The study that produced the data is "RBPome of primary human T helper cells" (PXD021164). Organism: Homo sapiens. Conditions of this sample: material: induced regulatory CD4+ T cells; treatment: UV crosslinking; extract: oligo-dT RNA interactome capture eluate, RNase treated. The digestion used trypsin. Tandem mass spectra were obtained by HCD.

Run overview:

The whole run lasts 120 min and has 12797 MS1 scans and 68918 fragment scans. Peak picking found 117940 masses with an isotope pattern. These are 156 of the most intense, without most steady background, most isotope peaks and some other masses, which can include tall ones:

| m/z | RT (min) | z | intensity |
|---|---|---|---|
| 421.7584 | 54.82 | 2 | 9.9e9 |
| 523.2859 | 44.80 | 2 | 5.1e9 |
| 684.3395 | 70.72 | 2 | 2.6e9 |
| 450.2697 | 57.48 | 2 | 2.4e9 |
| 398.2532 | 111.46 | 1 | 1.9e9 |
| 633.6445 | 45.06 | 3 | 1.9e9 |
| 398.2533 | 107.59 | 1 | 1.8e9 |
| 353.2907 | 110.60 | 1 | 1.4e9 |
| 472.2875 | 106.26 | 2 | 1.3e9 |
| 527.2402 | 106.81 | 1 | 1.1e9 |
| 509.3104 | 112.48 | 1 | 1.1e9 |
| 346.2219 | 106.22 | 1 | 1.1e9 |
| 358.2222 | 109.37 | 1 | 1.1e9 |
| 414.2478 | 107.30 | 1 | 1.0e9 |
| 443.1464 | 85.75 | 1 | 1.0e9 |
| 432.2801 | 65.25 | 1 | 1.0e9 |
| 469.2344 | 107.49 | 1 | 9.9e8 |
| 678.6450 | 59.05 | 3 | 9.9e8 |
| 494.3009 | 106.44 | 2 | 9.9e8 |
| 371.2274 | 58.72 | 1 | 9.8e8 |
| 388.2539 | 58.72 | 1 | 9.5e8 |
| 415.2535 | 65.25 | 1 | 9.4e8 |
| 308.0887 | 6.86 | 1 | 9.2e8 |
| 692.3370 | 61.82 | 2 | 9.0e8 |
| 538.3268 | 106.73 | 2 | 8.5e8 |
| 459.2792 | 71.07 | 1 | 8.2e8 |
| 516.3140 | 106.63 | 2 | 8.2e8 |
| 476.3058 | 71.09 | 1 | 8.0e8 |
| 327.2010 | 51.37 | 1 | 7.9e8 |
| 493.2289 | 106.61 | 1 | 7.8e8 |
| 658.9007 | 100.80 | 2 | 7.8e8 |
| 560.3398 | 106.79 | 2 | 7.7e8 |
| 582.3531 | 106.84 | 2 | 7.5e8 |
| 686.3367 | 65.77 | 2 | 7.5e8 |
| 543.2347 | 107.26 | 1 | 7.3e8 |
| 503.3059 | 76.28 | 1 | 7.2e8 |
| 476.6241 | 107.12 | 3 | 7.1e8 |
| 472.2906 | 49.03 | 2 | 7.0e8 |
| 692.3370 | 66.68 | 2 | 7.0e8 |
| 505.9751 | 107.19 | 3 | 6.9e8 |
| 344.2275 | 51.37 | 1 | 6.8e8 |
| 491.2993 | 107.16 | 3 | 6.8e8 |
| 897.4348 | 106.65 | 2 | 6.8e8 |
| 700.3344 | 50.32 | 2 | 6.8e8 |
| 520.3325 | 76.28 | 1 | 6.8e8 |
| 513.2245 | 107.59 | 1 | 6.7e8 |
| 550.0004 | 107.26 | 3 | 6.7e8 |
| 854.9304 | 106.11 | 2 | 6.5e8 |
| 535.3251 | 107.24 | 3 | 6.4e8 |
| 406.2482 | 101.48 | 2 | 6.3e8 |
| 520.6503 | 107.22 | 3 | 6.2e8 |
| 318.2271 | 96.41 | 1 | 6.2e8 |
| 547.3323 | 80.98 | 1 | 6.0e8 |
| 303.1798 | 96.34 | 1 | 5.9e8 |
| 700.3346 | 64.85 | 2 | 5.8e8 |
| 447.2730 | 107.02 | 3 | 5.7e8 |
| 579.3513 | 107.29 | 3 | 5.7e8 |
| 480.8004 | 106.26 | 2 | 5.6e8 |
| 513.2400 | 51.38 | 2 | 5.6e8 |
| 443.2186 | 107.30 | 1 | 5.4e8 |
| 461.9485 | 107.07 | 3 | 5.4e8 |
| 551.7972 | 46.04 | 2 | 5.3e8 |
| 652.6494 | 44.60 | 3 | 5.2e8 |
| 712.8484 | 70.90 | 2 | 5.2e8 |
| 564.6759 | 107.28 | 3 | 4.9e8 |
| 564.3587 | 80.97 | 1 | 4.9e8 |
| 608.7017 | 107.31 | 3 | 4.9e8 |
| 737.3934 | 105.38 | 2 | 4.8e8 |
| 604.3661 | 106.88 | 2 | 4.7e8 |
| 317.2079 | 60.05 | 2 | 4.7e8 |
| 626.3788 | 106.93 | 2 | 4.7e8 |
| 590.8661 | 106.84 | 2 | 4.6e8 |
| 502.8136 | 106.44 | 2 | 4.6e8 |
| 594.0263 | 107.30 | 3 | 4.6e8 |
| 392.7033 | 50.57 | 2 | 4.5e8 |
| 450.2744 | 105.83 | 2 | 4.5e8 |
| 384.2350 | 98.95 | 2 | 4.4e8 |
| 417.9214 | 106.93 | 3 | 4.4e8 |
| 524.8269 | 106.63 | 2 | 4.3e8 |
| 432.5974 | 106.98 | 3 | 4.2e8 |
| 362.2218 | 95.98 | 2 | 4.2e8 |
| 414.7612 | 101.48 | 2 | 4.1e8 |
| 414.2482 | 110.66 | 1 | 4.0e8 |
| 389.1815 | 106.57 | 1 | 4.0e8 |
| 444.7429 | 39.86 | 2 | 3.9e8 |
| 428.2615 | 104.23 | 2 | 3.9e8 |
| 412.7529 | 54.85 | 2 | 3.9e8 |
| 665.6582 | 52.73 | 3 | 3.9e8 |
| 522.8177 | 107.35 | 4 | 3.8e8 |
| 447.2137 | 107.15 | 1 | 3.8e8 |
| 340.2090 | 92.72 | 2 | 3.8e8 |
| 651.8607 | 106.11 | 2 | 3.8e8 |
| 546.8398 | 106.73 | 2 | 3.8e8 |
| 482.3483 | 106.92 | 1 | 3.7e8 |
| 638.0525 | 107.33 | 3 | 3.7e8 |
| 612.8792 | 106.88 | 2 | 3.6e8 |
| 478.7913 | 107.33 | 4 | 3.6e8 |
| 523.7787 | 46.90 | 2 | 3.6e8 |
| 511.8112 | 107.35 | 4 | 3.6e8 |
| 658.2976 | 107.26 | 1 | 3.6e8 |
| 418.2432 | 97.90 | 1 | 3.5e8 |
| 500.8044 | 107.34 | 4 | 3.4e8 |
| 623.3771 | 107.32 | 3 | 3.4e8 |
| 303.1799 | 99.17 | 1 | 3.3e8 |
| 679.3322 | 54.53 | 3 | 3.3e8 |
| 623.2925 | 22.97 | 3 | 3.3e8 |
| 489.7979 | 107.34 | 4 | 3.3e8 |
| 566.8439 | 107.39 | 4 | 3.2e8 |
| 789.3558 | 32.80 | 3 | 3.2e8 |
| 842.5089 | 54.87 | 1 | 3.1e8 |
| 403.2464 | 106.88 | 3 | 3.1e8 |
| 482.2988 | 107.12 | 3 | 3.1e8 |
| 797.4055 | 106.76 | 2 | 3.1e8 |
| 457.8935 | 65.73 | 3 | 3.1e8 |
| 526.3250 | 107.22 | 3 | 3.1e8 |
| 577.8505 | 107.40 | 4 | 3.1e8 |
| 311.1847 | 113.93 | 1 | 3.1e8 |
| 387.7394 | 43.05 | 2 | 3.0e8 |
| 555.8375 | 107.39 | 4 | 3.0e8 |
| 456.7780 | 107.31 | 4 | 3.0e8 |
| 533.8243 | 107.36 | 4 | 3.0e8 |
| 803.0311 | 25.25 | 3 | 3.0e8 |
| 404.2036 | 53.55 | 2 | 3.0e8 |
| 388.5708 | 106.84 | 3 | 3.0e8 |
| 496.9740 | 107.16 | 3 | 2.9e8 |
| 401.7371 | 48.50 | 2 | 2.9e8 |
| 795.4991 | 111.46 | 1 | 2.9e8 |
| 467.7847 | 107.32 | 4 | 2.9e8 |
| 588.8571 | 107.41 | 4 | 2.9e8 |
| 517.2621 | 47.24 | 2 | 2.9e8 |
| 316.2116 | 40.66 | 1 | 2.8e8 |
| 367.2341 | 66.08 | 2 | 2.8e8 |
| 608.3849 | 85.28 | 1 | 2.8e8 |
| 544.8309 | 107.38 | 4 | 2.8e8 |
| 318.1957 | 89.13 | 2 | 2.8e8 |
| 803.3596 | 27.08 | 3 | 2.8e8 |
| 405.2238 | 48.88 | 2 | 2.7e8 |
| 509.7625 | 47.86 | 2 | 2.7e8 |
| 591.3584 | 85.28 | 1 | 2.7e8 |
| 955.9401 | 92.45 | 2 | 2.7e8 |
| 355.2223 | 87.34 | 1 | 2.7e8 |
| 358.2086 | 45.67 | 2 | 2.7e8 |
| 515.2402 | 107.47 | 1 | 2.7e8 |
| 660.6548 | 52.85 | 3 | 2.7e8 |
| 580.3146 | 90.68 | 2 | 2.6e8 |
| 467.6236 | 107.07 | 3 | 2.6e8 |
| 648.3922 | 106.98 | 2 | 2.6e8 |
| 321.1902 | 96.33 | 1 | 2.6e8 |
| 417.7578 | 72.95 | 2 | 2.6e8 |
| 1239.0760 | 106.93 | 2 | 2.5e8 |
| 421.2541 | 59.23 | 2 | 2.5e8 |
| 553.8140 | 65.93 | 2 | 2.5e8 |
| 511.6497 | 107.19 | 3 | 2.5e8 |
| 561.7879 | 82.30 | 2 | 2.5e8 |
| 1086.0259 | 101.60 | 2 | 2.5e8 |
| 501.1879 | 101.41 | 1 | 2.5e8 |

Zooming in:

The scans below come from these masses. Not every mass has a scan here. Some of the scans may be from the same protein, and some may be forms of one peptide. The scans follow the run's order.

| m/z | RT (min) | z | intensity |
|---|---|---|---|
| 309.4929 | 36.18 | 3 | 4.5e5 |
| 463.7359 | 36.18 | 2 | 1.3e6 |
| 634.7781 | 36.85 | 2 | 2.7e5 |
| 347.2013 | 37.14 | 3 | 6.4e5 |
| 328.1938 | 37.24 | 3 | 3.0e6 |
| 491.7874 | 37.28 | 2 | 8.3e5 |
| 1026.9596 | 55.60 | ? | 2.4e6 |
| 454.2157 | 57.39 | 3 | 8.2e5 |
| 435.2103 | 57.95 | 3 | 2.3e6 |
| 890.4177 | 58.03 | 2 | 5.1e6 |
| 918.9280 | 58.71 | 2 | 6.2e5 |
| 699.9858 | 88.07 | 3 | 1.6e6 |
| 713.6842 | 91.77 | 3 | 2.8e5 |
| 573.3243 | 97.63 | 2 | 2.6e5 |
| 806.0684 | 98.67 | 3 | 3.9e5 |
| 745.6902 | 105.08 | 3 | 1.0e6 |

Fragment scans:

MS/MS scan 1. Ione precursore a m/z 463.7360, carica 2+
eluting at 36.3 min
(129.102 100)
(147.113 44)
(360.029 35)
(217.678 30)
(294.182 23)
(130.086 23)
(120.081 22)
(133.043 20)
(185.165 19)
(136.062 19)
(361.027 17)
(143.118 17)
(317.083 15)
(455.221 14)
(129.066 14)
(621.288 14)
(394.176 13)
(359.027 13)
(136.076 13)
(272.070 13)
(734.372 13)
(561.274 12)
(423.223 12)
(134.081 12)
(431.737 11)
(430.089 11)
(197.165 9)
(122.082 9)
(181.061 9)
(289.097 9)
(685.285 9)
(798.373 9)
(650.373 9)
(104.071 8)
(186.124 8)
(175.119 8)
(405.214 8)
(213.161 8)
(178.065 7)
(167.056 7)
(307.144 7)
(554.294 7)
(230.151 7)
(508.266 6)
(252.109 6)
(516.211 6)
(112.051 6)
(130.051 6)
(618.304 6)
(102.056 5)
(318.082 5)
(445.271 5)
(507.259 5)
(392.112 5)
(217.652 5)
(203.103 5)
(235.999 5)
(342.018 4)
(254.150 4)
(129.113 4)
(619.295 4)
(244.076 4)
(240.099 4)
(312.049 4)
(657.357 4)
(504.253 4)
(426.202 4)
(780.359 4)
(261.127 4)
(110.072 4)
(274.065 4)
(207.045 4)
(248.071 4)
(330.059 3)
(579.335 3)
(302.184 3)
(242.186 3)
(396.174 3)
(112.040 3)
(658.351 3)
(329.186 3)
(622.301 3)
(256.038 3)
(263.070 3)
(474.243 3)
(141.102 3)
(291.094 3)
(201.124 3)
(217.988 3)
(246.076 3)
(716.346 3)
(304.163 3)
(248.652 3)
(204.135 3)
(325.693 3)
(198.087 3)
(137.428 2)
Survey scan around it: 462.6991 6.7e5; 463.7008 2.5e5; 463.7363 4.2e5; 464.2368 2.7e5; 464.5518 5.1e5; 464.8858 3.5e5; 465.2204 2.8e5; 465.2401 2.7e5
Best match: KIM(ox)DEFK (99%)
From: Vigilin (HDLBP, Q00341)
Fragment annotation: 147.113 is y1, 294.182 is y2, 423.223 is y3, 685.285 is y5, 798.373 is y6, 242.186 is b2, 504.253 is b4, 780.359 is b6, 129.102 is y1-H2O, 130.086 is y1-NH3, 405.214 is y3-H2O, 621.288 is y5-CH4SO, 734.372 is y6-CH4SO, 431.737 is p-CH4SO^2, 455.221 is p-NH3^2, 102.056 is immonium E, 120.081 is immonium F

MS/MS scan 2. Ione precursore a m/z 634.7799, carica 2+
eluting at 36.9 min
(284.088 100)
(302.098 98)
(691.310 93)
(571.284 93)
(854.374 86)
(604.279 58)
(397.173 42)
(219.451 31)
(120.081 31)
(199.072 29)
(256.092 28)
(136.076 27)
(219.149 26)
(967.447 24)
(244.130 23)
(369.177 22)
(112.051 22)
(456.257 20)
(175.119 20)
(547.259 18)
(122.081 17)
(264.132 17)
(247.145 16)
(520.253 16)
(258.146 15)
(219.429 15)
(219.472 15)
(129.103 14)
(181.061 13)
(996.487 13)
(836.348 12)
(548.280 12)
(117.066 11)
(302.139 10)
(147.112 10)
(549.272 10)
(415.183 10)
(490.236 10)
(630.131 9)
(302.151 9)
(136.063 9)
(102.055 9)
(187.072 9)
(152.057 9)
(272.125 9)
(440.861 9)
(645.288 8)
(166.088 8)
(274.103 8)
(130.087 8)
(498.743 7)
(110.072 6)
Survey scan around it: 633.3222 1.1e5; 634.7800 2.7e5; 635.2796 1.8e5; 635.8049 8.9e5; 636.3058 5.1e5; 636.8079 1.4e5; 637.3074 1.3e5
Best match: E(cam)DIYSGGGGGGSR (45%) / (cam)-EDIYSGGGGGGSR (35%) / ED(cam)IYSGGGGGGSR (10%)
From: Heterogeneous nuclear ribonucleoprotein A0 (HNRNPA0, Q13151)
Fragment annotation for the first candidate: 175.119 is y1, 490.236 is y6, 547.259 is y7, 604.279 is y8, 691.310 is y9, 854.374 is y10, 302.098 is b2, 415.183 is b3, 836.348 is b8, 284.088 is b2-H2O, 397.173 is b3-H2O, 274.103 is a2, 136.076 is immonium Y

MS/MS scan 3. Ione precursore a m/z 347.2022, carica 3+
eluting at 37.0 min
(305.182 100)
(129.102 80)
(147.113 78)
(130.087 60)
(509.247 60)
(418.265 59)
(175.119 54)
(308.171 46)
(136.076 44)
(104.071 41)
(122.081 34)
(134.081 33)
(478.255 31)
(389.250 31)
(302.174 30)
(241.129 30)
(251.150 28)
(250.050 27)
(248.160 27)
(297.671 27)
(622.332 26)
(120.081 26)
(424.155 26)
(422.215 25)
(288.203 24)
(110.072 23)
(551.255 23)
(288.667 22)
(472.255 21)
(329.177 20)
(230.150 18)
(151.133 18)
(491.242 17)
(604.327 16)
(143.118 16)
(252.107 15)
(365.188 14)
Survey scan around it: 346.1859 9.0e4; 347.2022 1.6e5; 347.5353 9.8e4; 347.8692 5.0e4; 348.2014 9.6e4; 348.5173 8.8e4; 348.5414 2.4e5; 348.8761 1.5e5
Best match: (cam)-LHNSLIGTK (60%) / LH(cam)NSLIGTK (10%) / none of these (30%)
From: Vigilin (HDLBP, Q00341), if the peptide is right
Fragment annotation for the first candidate: 147.113 is y1, 248.160 is y2, 305.182 is y3, 418.265 is y4, 308.171 is b2, 422.215 is b3, 509.247 is b4, 622.332 is b5, 129.102 is y1-H2O, 130.087 is y1-NH3, 230.150 is y2-H2O, 491.242 is b4-H2O, 604.327 is b5-H2O, 143.118 is a1, 252.107 is internal HN, 110.072 is immonium H

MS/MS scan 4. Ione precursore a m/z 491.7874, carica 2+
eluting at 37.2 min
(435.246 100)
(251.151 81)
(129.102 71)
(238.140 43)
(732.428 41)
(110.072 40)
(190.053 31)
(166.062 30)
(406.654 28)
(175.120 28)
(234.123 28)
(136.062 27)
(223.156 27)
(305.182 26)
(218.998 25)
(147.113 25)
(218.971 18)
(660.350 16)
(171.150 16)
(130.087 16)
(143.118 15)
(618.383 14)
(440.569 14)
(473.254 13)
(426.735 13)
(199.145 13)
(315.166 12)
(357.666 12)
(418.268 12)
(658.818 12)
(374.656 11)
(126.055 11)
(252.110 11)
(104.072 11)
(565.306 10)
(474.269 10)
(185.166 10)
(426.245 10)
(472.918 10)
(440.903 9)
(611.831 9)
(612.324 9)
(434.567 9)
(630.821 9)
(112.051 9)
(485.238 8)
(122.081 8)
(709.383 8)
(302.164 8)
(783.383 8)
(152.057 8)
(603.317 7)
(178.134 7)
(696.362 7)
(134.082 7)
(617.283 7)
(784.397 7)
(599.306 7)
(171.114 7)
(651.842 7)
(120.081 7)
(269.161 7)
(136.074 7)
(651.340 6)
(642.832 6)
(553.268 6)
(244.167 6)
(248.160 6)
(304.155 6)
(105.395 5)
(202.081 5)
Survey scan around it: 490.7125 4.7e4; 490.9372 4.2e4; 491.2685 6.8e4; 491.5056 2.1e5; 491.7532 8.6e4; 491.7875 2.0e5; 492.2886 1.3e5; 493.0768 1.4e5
Best match: LHNSLIGTK (99%)
From: Vigilin (HDLBP, Q00341)
Fragment annotation: 147.113 is y1, 248.160 is y2, 305.182 is y3, 418.268 is y4, 618.383 is y6, 732.428 is y7, 435.246 is y8^2, 251.151 is b2, 565.306 is b5, 129.102 is y1-H2O, 130.087 is y1-NH3, 426.245 is y8-H2O^2, 426.735 is y8-NH3^2, 223.156 is a2, 315.166 is internal NSL, 110.072 is immonium H

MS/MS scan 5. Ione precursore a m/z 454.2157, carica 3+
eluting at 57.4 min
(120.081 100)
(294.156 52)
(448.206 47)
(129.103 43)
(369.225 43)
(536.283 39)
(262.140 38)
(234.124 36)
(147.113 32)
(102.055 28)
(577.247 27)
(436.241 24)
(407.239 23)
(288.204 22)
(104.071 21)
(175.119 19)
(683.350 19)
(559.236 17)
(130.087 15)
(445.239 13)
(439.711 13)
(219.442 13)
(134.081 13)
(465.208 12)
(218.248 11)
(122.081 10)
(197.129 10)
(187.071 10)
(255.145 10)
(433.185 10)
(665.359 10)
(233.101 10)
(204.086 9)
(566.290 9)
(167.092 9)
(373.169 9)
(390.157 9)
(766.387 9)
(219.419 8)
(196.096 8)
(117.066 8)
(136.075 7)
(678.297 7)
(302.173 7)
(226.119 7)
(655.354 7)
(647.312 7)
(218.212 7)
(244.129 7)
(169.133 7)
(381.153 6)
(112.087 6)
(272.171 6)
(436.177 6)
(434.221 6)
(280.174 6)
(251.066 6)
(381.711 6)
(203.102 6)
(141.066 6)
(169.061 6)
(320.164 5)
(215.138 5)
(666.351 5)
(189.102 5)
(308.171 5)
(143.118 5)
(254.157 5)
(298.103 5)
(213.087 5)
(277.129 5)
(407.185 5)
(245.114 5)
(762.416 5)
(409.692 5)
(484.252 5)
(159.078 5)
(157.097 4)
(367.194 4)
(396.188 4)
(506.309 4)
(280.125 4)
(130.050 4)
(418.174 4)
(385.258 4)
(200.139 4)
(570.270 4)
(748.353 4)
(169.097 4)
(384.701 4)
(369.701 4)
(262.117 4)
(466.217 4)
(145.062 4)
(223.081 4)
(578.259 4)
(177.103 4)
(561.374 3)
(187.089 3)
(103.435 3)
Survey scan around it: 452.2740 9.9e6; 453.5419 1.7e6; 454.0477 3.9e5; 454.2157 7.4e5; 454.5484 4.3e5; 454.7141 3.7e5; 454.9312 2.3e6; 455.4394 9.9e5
Best match: (cam)-VHIEFTEGEDK (60%) / VH(cam)IEFTEGEDK (25%)
From: Vigilin (HDLBP, Q00341)
Fragment annotation for the first candidate: 147.113 is y1, 262.140 is y2, 196.096 is y3^2, 448.206 is y4, 577.247 is y5, 678.297 is y6, 157.097 is b1, 294.156 is b2, 407.239 is b3, 536.283 is b4, 683.350 is b5, 130.087 is y1-NH3, 244.129 is y2-H2O, 245.114 is y2-NH3, 373.169 is y3-H2O, 187.089 is y3-H2O^2, 559.236 is y5-H2O, 280.125 is y5-H2O^2, 766.387 is b6-H2O, 129.103 is a1, 655.354 is a5, 159.078 is internal EG-CO, 169.061 is internal EG-H2O, 187.071 is internal EG, 102.055 is immonium E, 120.081 is immonium F

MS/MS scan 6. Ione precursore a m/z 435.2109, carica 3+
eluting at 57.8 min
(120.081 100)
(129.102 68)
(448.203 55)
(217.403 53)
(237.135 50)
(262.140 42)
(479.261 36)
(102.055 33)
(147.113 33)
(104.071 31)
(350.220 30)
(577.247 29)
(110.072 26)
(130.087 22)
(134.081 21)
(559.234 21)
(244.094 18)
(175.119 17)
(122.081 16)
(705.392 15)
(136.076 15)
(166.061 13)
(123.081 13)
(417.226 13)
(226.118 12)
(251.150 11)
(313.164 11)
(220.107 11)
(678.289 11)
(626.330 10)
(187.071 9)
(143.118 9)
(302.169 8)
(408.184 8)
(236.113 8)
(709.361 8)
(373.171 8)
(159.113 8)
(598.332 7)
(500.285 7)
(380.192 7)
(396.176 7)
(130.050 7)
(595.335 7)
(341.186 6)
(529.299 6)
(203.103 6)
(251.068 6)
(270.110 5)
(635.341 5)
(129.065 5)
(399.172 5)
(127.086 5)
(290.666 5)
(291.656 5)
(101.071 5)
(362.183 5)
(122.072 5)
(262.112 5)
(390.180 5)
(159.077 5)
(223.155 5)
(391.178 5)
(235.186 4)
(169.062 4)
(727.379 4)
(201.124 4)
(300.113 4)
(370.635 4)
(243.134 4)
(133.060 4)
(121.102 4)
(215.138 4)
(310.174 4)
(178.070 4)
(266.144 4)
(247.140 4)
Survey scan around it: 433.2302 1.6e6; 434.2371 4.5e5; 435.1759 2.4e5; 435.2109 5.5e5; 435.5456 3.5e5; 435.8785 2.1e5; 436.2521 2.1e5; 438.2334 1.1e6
Best match: VHIEFTEGEDK (99%)
From: Vigilin (HDLBP, Q00341)
Fragment annotation: 147.113 is y1, 262.140 is y2, 391.178 is y3, 448.203 is y4, 577.247 is y5, 678.289 is y6, 237.135 is b2, 350.220 is b3, 479.261 is b4, 626.330 is b5, 727.379 is b6, 129.102 is y1-H2O, 130.087 is y1-NH3, 373.171 is y3-H2O, 559.234 is y5-H2O, 709.361 is b6-H2O, 598.332 is a5, 159.077 is internal EG-CO, 169.062 is internal EG-H2O, 187.071 is internal EG, 215.138 is internal IE-CO, 223.155 is internal HI-CO, 243.134 is internal IE, 251.150 is internal HI, 362.183 is internal HIE-H2O, 380.192 is internal HIE, 102.055 is immonium E, 110.072 is immonium H, 120.081 is immonium F

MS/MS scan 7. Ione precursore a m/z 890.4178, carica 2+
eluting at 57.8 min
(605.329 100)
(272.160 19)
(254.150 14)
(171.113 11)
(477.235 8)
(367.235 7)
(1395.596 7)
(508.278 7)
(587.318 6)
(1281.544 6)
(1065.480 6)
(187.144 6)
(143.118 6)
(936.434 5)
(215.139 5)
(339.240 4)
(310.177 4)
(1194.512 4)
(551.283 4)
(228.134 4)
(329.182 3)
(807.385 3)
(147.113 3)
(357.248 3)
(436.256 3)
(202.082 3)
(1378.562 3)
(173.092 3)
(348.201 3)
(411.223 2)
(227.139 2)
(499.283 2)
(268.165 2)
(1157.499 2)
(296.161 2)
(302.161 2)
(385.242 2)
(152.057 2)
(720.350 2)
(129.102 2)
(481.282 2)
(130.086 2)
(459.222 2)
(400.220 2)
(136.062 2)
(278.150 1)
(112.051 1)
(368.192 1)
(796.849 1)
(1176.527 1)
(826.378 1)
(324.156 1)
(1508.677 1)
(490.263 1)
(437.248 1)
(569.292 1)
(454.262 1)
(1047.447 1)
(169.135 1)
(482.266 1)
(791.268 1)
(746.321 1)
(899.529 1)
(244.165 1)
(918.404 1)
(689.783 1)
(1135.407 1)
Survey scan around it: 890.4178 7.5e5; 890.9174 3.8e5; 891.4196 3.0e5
Best match: VATLNSEEESDPPTYK (99%)
From: Vigilin (HDLBP, Q00341)
Fragment annotation: 147.113 is y1, 310.177 is y2, 411.223 is y3, 508.278 is y4, 605.329 is y5, 720.350 is y6, 807.385 is y7, 936.434 is y8, 1065.480 is y9, 1194.512 is y10, 1281.544 is y11, 1395.596 is y12, 1508.677 is y13, 171.113 is b2, 272.160 is b3, 385.242 is b4, 499.283 is b5, 129.102 is y1-H2O, 130.086 is y1-NH3, 490.263 is y4-H2O, 587.318 is y5-H2O, 918.404 is y8-H2O, 1047.447 is y9-H2O, 1176.527 is y10-H2O, 1378.562 is y12-NH3, 689.783 is y12-NH3^2, 746.321 is y13-NH3^2, 796.849 is y14-NH3^2, 254.150 is b3-H2O, 367.235 is b4-H2O, 481.282 is b5-H2O, 482.266 is b5-NH3, 569.292 is b6-NH3, 826.378 is b8-H2O, 1157.499 is b11-H2O, 143.118 is a2, 244.165 is a3, 357.248 is a4, 173.092 is internal AT, 187.144 is internal TL-CO, 202.082 is internal NS, 215.139 is internal TL, 228.134 is internal LN, 278.150 is internal PPT-H2O, 296.161 is internal PPT, 329.182 is internal TLN, 400.220 is internal ATLN, 459.222 is internal PPTY

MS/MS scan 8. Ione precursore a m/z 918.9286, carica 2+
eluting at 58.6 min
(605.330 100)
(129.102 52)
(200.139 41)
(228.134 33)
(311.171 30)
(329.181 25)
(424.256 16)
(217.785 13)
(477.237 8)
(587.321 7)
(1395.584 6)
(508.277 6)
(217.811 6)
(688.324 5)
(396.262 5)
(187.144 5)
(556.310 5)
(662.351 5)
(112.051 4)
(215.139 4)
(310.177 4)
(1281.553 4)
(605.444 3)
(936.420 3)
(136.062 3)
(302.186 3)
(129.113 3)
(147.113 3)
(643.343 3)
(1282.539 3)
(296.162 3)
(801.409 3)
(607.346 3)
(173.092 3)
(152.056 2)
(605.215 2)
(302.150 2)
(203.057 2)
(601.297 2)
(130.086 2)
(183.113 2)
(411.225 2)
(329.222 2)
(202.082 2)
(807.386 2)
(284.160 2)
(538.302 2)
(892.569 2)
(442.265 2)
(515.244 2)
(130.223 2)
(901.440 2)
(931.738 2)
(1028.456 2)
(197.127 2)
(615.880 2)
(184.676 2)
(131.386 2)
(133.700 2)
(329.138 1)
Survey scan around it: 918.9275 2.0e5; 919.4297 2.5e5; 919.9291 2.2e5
Against scan 7, this peptide measures about 57.02 Da heavier. Recurring here: scan 7's y2, y3, y4, y5, y7, y8, y11 and y12. Shifted by that mass: that scan's b2 to 228.134, b3 to 329.181, b4 to 442.265, b5 to 556.310.
Best match: (cam)-VATLNSEEESDPPTYK (70%) / none of these (30%)
From: Vigilin (HDLBP, Q00341), if the peptide is right
Fragment annotation: 147.113 is y1, 310.177 is y2, 411.225 is y3, 508.277 is y4, 605.330 is y5, 807.386 is y7, 936.420 is y8, 1281.553 is y11, 1395.584 is y12, 228.134 is b2, 329.181 is b3, 442.265 is b4, 556.310 is b5, 643.343 is b6, 901.440 is b8, 130.086 is y1-NH3, 587.321 is y5-H2O, 311.171 is b3-H2O, 424.256 is b4-H2O, 538.302 is b5-H2O, 129.102 is a1, 200.139 is a2, 173.092 is internal AT, 187.144 is internal TL-CO, 197.127 is internal TL-H2O, 202.082 is internal NS, 215.139 is internal TL, 296.162 is internal PPT

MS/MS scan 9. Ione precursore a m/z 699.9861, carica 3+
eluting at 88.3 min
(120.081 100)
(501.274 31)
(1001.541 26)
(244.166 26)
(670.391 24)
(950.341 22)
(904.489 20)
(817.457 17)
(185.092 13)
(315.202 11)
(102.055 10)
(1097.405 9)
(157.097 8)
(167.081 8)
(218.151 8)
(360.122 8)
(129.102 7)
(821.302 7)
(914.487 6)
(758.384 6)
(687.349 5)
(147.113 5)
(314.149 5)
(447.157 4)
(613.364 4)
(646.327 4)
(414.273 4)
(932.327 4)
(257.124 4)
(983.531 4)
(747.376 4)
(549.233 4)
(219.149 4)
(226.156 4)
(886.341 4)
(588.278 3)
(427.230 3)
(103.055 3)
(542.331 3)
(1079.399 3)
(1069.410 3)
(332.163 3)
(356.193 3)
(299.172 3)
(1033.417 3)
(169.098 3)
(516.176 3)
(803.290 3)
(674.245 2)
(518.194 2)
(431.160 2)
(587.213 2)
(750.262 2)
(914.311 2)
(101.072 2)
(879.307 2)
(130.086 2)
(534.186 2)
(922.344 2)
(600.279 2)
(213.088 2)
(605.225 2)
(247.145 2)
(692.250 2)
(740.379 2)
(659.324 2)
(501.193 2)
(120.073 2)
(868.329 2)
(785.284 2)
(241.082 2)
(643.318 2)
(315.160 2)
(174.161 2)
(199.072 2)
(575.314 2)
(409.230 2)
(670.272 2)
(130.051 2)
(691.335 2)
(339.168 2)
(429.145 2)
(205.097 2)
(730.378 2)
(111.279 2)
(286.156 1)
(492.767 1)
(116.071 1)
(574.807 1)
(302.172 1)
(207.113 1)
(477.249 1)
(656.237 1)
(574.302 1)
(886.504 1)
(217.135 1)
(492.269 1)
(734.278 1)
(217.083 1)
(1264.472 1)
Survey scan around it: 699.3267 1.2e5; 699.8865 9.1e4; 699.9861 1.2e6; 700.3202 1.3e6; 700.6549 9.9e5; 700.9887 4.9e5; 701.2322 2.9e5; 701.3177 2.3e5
Best match: APDM(ox)SSSEEFPSFGAQVAPK (99%)
From: Vigilin (HDLBP, Q00341)
Fragment annotation: 147.113 is y1, 244.166 is y2, 315.202 is y3, 414.273 is y4, 542.331 is y5, 613.364 is y6, 670.391 is y7, 817.457 is y8, 409.230 is y8^2, 904.489 is y9, 1001.541 is y10, 501.274 is y10^2, 574.807 is y11^2, 747.376 is y14^2, 169.098 is b2, 431.160 is b4, 518.194 is b5, 605.225 is b6, 692.250 is b7, 821.302 is b8, 950.341 is b9, 1097.405 is b10, 129.102 is y1-H2O, 130.086 is y1-NH3, 226.156 is y2-H2O, 983.531 is y10-H2O, 492.269 is y10-H2O^2, 492.767 is y10-NH3^2, 587.213 is b6-H2O, 674.245 is b7-H2O, 803.290 is b8-H2O, 886.341 is b9-CH4SO, 932.327 is b9-H2O, 1033.417 is b10-CH4SO, 1079.399 is b10-H2O, 922.344 is a9, 1069.410 is a10, 157.097 is internal PS-CO, 167.081 is internal PS-H2O, 185.092 is internal PS, 199.072 is internal SE-H2O, 205.097 is internal FG, 213.088 is internal PD, 217.083 is internal SE, 257.124 is internal GAQ, 299.172 is internal AQV, 314.149 is internal FPS-H2O, 332.163 is internal FPS, 356.193 is internal GAQV, 360.122 is internal PDM(ox), 447.157 is internal PDM(ox)S, 534.186 is internal PDM(ox)SS, 588.278 is internal PSFGAQ, 101.072 is immonium Q, 102.055 is immonium E, 120.081 is immonium F, 575.314 is y11^2 isotope

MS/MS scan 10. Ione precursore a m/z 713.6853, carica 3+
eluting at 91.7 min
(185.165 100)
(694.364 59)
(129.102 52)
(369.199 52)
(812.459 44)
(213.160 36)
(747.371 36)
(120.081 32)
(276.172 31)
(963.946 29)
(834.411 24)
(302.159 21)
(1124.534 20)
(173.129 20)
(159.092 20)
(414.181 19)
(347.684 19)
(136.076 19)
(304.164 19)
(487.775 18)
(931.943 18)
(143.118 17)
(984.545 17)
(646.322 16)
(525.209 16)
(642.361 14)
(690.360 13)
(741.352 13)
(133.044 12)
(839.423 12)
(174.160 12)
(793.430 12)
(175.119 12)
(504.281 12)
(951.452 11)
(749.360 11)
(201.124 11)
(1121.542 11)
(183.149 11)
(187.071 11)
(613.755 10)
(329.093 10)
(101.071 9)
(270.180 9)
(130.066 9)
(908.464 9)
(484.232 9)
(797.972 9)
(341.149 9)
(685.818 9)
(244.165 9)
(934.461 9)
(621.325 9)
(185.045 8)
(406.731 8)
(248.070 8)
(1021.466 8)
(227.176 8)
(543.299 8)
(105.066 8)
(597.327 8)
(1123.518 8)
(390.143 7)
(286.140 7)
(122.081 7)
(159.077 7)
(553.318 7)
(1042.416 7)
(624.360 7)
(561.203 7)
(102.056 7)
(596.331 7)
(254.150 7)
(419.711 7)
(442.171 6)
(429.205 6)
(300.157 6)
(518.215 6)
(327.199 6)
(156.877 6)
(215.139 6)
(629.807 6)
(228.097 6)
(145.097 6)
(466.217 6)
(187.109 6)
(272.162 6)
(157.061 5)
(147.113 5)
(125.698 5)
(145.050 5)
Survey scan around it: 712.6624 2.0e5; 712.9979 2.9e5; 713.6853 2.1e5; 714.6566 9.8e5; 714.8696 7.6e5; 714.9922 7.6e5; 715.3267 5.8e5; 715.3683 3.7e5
Best match: IVGELEQM(ox)VSEDVPLDH(cam)R (90%)
From: Vigilin (HDLBP, Q00341)
Fragment annotation: 175.119 is y1, 369.199 is y2, 484.232 is y3, 694.364 is y5, 347.684 is y5^2, 793.430 is y6, 908.464 is y7, 1124.534 is y9, 685.818 is y11^2, 963.946 is y16^2, 213.160 is b2, 270.180 is b3, 466.217 is y3-H2O, 931.943 is y16-CH4SO^2, 185.165 is a2, 286.140 is internal VGE, 300.157 is internal GEL, 101.071 is immonium Q, 102.056 is immonium E

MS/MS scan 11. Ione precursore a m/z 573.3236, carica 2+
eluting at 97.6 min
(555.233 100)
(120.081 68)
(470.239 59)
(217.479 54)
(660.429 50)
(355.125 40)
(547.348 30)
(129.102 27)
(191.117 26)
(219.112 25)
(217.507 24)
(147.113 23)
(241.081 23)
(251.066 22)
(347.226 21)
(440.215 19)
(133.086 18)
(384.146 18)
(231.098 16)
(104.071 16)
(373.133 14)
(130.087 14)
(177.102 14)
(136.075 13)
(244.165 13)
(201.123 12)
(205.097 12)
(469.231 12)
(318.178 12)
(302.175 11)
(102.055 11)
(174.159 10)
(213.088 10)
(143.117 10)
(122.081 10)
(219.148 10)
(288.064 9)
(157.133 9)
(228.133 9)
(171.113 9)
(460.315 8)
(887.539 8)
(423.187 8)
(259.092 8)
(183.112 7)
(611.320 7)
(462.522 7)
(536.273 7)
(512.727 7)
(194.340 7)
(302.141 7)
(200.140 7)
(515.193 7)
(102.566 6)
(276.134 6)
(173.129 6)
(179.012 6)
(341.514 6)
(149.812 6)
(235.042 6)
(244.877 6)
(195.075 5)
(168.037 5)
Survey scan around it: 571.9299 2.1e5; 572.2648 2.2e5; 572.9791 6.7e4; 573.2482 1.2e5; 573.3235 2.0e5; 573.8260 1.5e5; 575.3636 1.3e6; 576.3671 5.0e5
Best match: EENILSLSLK (99%)
From: NEDD4-binding protein 2 (N4BP2, Q86UW6)
Fragment annotation: 147.113 is y1, 347.226 is y3, 460.315 is y4, 547.348 is y5, 660.429 is y6, 887.539 is y8, 259.092 is b2, 373.133 is b3, 129.102 is y1-H2O, 130.087 is y1-NH3, 241.081 is b2-H2O, 355.125 is b3-H2O, 102.055 is a1, 231.098 is a2

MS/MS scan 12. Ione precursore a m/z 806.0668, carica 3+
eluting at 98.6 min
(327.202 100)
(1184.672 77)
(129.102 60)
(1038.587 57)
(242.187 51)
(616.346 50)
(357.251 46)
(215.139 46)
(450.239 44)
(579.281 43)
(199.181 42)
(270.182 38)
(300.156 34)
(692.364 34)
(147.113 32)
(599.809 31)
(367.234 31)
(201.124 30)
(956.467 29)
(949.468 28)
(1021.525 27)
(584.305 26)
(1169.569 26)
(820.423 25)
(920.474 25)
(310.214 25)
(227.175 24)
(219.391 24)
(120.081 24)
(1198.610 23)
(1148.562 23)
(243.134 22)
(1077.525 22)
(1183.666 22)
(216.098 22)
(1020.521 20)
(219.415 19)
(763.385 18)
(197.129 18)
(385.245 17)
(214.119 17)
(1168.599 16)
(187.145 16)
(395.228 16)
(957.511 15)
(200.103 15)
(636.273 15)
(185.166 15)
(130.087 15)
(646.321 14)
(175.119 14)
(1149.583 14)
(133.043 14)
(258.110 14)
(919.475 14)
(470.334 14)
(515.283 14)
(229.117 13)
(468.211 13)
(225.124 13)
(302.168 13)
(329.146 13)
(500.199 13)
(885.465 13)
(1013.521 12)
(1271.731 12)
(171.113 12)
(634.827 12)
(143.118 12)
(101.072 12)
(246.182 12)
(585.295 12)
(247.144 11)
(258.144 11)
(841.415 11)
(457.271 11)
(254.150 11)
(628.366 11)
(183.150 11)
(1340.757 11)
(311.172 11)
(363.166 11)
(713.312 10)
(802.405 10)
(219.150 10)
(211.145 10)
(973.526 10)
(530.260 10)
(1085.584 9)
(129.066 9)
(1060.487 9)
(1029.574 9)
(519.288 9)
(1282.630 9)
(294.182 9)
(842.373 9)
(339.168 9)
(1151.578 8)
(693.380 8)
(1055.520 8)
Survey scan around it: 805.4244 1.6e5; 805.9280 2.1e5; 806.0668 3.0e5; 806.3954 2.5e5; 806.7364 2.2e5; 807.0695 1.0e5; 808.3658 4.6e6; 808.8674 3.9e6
Best match: ITLEGPTEDVNVAQEQIEGM(ox)VK (99%)
From: Vigilin (HDLBP, Q00341)
Fragment annotation: 147.113 is y1, 246.182 is y2, 450.239 is y4, 579.281 is y5, 692.364 is y6, 820.423 is y7, 949.468 is y8, 1077.525 is y9, 1148.562 is y10, 215.139 is b2, 457.271 is b4, 1055.520 is b10, 1169.569 is b11, 129.102 is y1-H2O, 130.087 is y1-NH3, 515.283 is y5-CH4SO, 628.366 is y6-CH4SO, 885.465 is y8-CH4SO, 1013.521 is y9-CH4SO, 530.260 is y9-H2O^2, 197.129 is b2-H2O, 310.214 is b3-H2O, 187.145 is a2, 300.156 is internal LEG, 329.146 is internal DVN, 101.072 is immonium Q
Probable co-eluting peptide: ILTNFTGVM(ox)PPQFK, charge 2, m/z 804.93; its peaks: 227.175 is b2, 294.182 is y2, 616.346 is y5, 763.385 is y6, 919.475 is y8, 1020.521 is y9

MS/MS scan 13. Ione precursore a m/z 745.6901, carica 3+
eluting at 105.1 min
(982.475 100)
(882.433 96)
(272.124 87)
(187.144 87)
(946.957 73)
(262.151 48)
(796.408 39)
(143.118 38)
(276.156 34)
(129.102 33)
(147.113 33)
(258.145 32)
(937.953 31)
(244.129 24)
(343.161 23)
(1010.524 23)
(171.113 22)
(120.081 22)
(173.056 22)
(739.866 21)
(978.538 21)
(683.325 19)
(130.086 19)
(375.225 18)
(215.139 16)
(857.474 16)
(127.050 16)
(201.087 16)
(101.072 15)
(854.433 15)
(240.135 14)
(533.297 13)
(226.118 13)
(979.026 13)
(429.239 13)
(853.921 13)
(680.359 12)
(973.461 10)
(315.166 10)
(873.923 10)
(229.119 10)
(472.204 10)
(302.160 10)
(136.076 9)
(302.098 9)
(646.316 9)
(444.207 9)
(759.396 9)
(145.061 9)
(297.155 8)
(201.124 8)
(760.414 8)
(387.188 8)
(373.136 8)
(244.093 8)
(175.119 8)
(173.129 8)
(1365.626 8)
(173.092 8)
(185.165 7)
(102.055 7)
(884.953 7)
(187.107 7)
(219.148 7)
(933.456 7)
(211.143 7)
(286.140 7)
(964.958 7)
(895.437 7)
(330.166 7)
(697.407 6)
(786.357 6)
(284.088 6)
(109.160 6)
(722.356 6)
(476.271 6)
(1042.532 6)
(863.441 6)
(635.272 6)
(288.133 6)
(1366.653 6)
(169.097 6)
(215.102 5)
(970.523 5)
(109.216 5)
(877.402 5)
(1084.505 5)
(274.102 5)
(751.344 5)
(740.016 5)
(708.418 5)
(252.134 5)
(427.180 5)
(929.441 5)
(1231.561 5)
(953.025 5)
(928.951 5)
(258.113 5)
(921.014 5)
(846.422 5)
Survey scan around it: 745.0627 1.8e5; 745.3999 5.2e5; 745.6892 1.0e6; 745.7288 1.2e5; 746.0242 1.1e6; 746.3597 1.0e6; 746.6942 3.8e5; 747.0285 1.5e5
Best match: GDVAEGDLIEH(cam)FSQFGTVEK (60%) / GDVAEGDLIE(cam)HFSQFGTVEK (10%) / none of these (30%)
From: Heterogeneous nuclear ribonucleoprotein A0 (HNRNPA0, Q13151), if the peptide is right
Fragment annotation for the first candidate: 147.113 is y1, 276.156 is y2, 375.225 is y3, 476.271 is y4, 533.297 is y5, 680.359 is y6, 683.325 is y11^2, 739.866 is y12^2, 796.408 is y13^2, 853.921 is y14^2, 882.433 is y15^2, 946.957 is y16^2, 982.475 is y17^2, 173.056 is b2, 272.124 is b3, 343.161 is b4, 472.204 is b5, 129.102 is y1-H2O, 130.086 is y1-NH3, 258.145 is y2-H2O, 873.923 is y15-NH3^2, 937.953 is y16-H2O^2, 973.461 is y17-H2O^2, 145.061 is a2, 244.129 is a3, 315.166 is a4, 444.207 is a5, 740.016 is p-NH3^3, 143.118 is internal VA-CO, 171.113 is internal VA, 173.092 is internal AE-CO, 173.129 is internal TV-CO, 187.107 is internal DV-CO, 201.087 is internal AE, 201.124 is internal TV, 215.102 is internal DV, 229.119 is internal DL, 284.088 is internal EGD-H2O, 286.140 is internal DVA, 302.098 is internal EGD, 330.166 is internal TVE, 373.136 is internal AEGD, 387.188 is internal GTVE, 101.072 is immonium Q, 102.055 is immonium E, 120.081 is immonium F

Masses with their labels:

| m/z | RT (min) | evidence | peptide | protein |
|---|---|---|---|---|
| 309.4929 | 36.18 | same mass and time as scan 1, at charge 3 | KIM(ox)DEFK | HDLBP |
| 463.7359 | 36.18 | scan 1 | KIM(ox)DEFK | HDLBP |
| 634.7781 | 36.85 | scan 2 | E(cam)DIYSGGGGGGSR (site uncertain) | HNRNPA0 |
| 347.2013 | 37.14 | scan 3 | (cam)-LHNSLIGTK (uncertain) | HDLBP, if the peptide is right |
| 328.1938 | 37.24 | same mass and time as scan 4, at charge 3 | LHNSLIGTK | HDLBP |
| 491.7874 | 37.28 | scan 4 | LHNSLIGTK | HDLBP |
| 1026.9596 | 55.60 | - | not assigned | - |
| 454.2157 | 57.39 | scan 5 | (cam)-VHIEFTEGEDK (site uncertain) | HDLBP |
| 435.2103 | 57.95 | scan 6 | VHIEFTEGEDK | HDLBP |
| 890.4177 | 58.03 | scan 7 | VATLNSEEESDPPTYK | HDLBP |
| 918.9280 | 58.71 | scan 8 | (cam)-VATLNSEEESDPPTYK (uncertain) | HDLBP, if the peptide is right |
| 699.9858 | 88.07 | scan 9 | APDM(ox)SSSEEFPSFGAQVAPK | HDLBP |
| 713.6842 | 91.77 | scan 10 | IVGELEQM(ox)VSEDVPLDH(cam)R | HDLBP |
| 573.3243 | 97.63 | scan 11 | EENILSLSLK | N4BP2 |
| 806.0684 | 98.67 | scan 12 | ITLEGPTEDVNVAQEQIEGM(ox)VK | HDLBP |
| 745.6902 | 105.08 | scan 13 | GDVAEGDLIEH(cam)FSQFGTVEK (uncertain) | HNRNPA0, if the peptide is right |

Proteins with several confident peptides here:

- Scans 1, 4, 5, 6, 7, 9, 10 and 12: 7 peptides of Vigilin (HDLBP, Q00341). These scans cover residues 26-41, 397-429, 664-672, 1120-1137, 1152-1158 and 1241-1260 of its 1268 residues. Scans 3 and 8 may belong here too.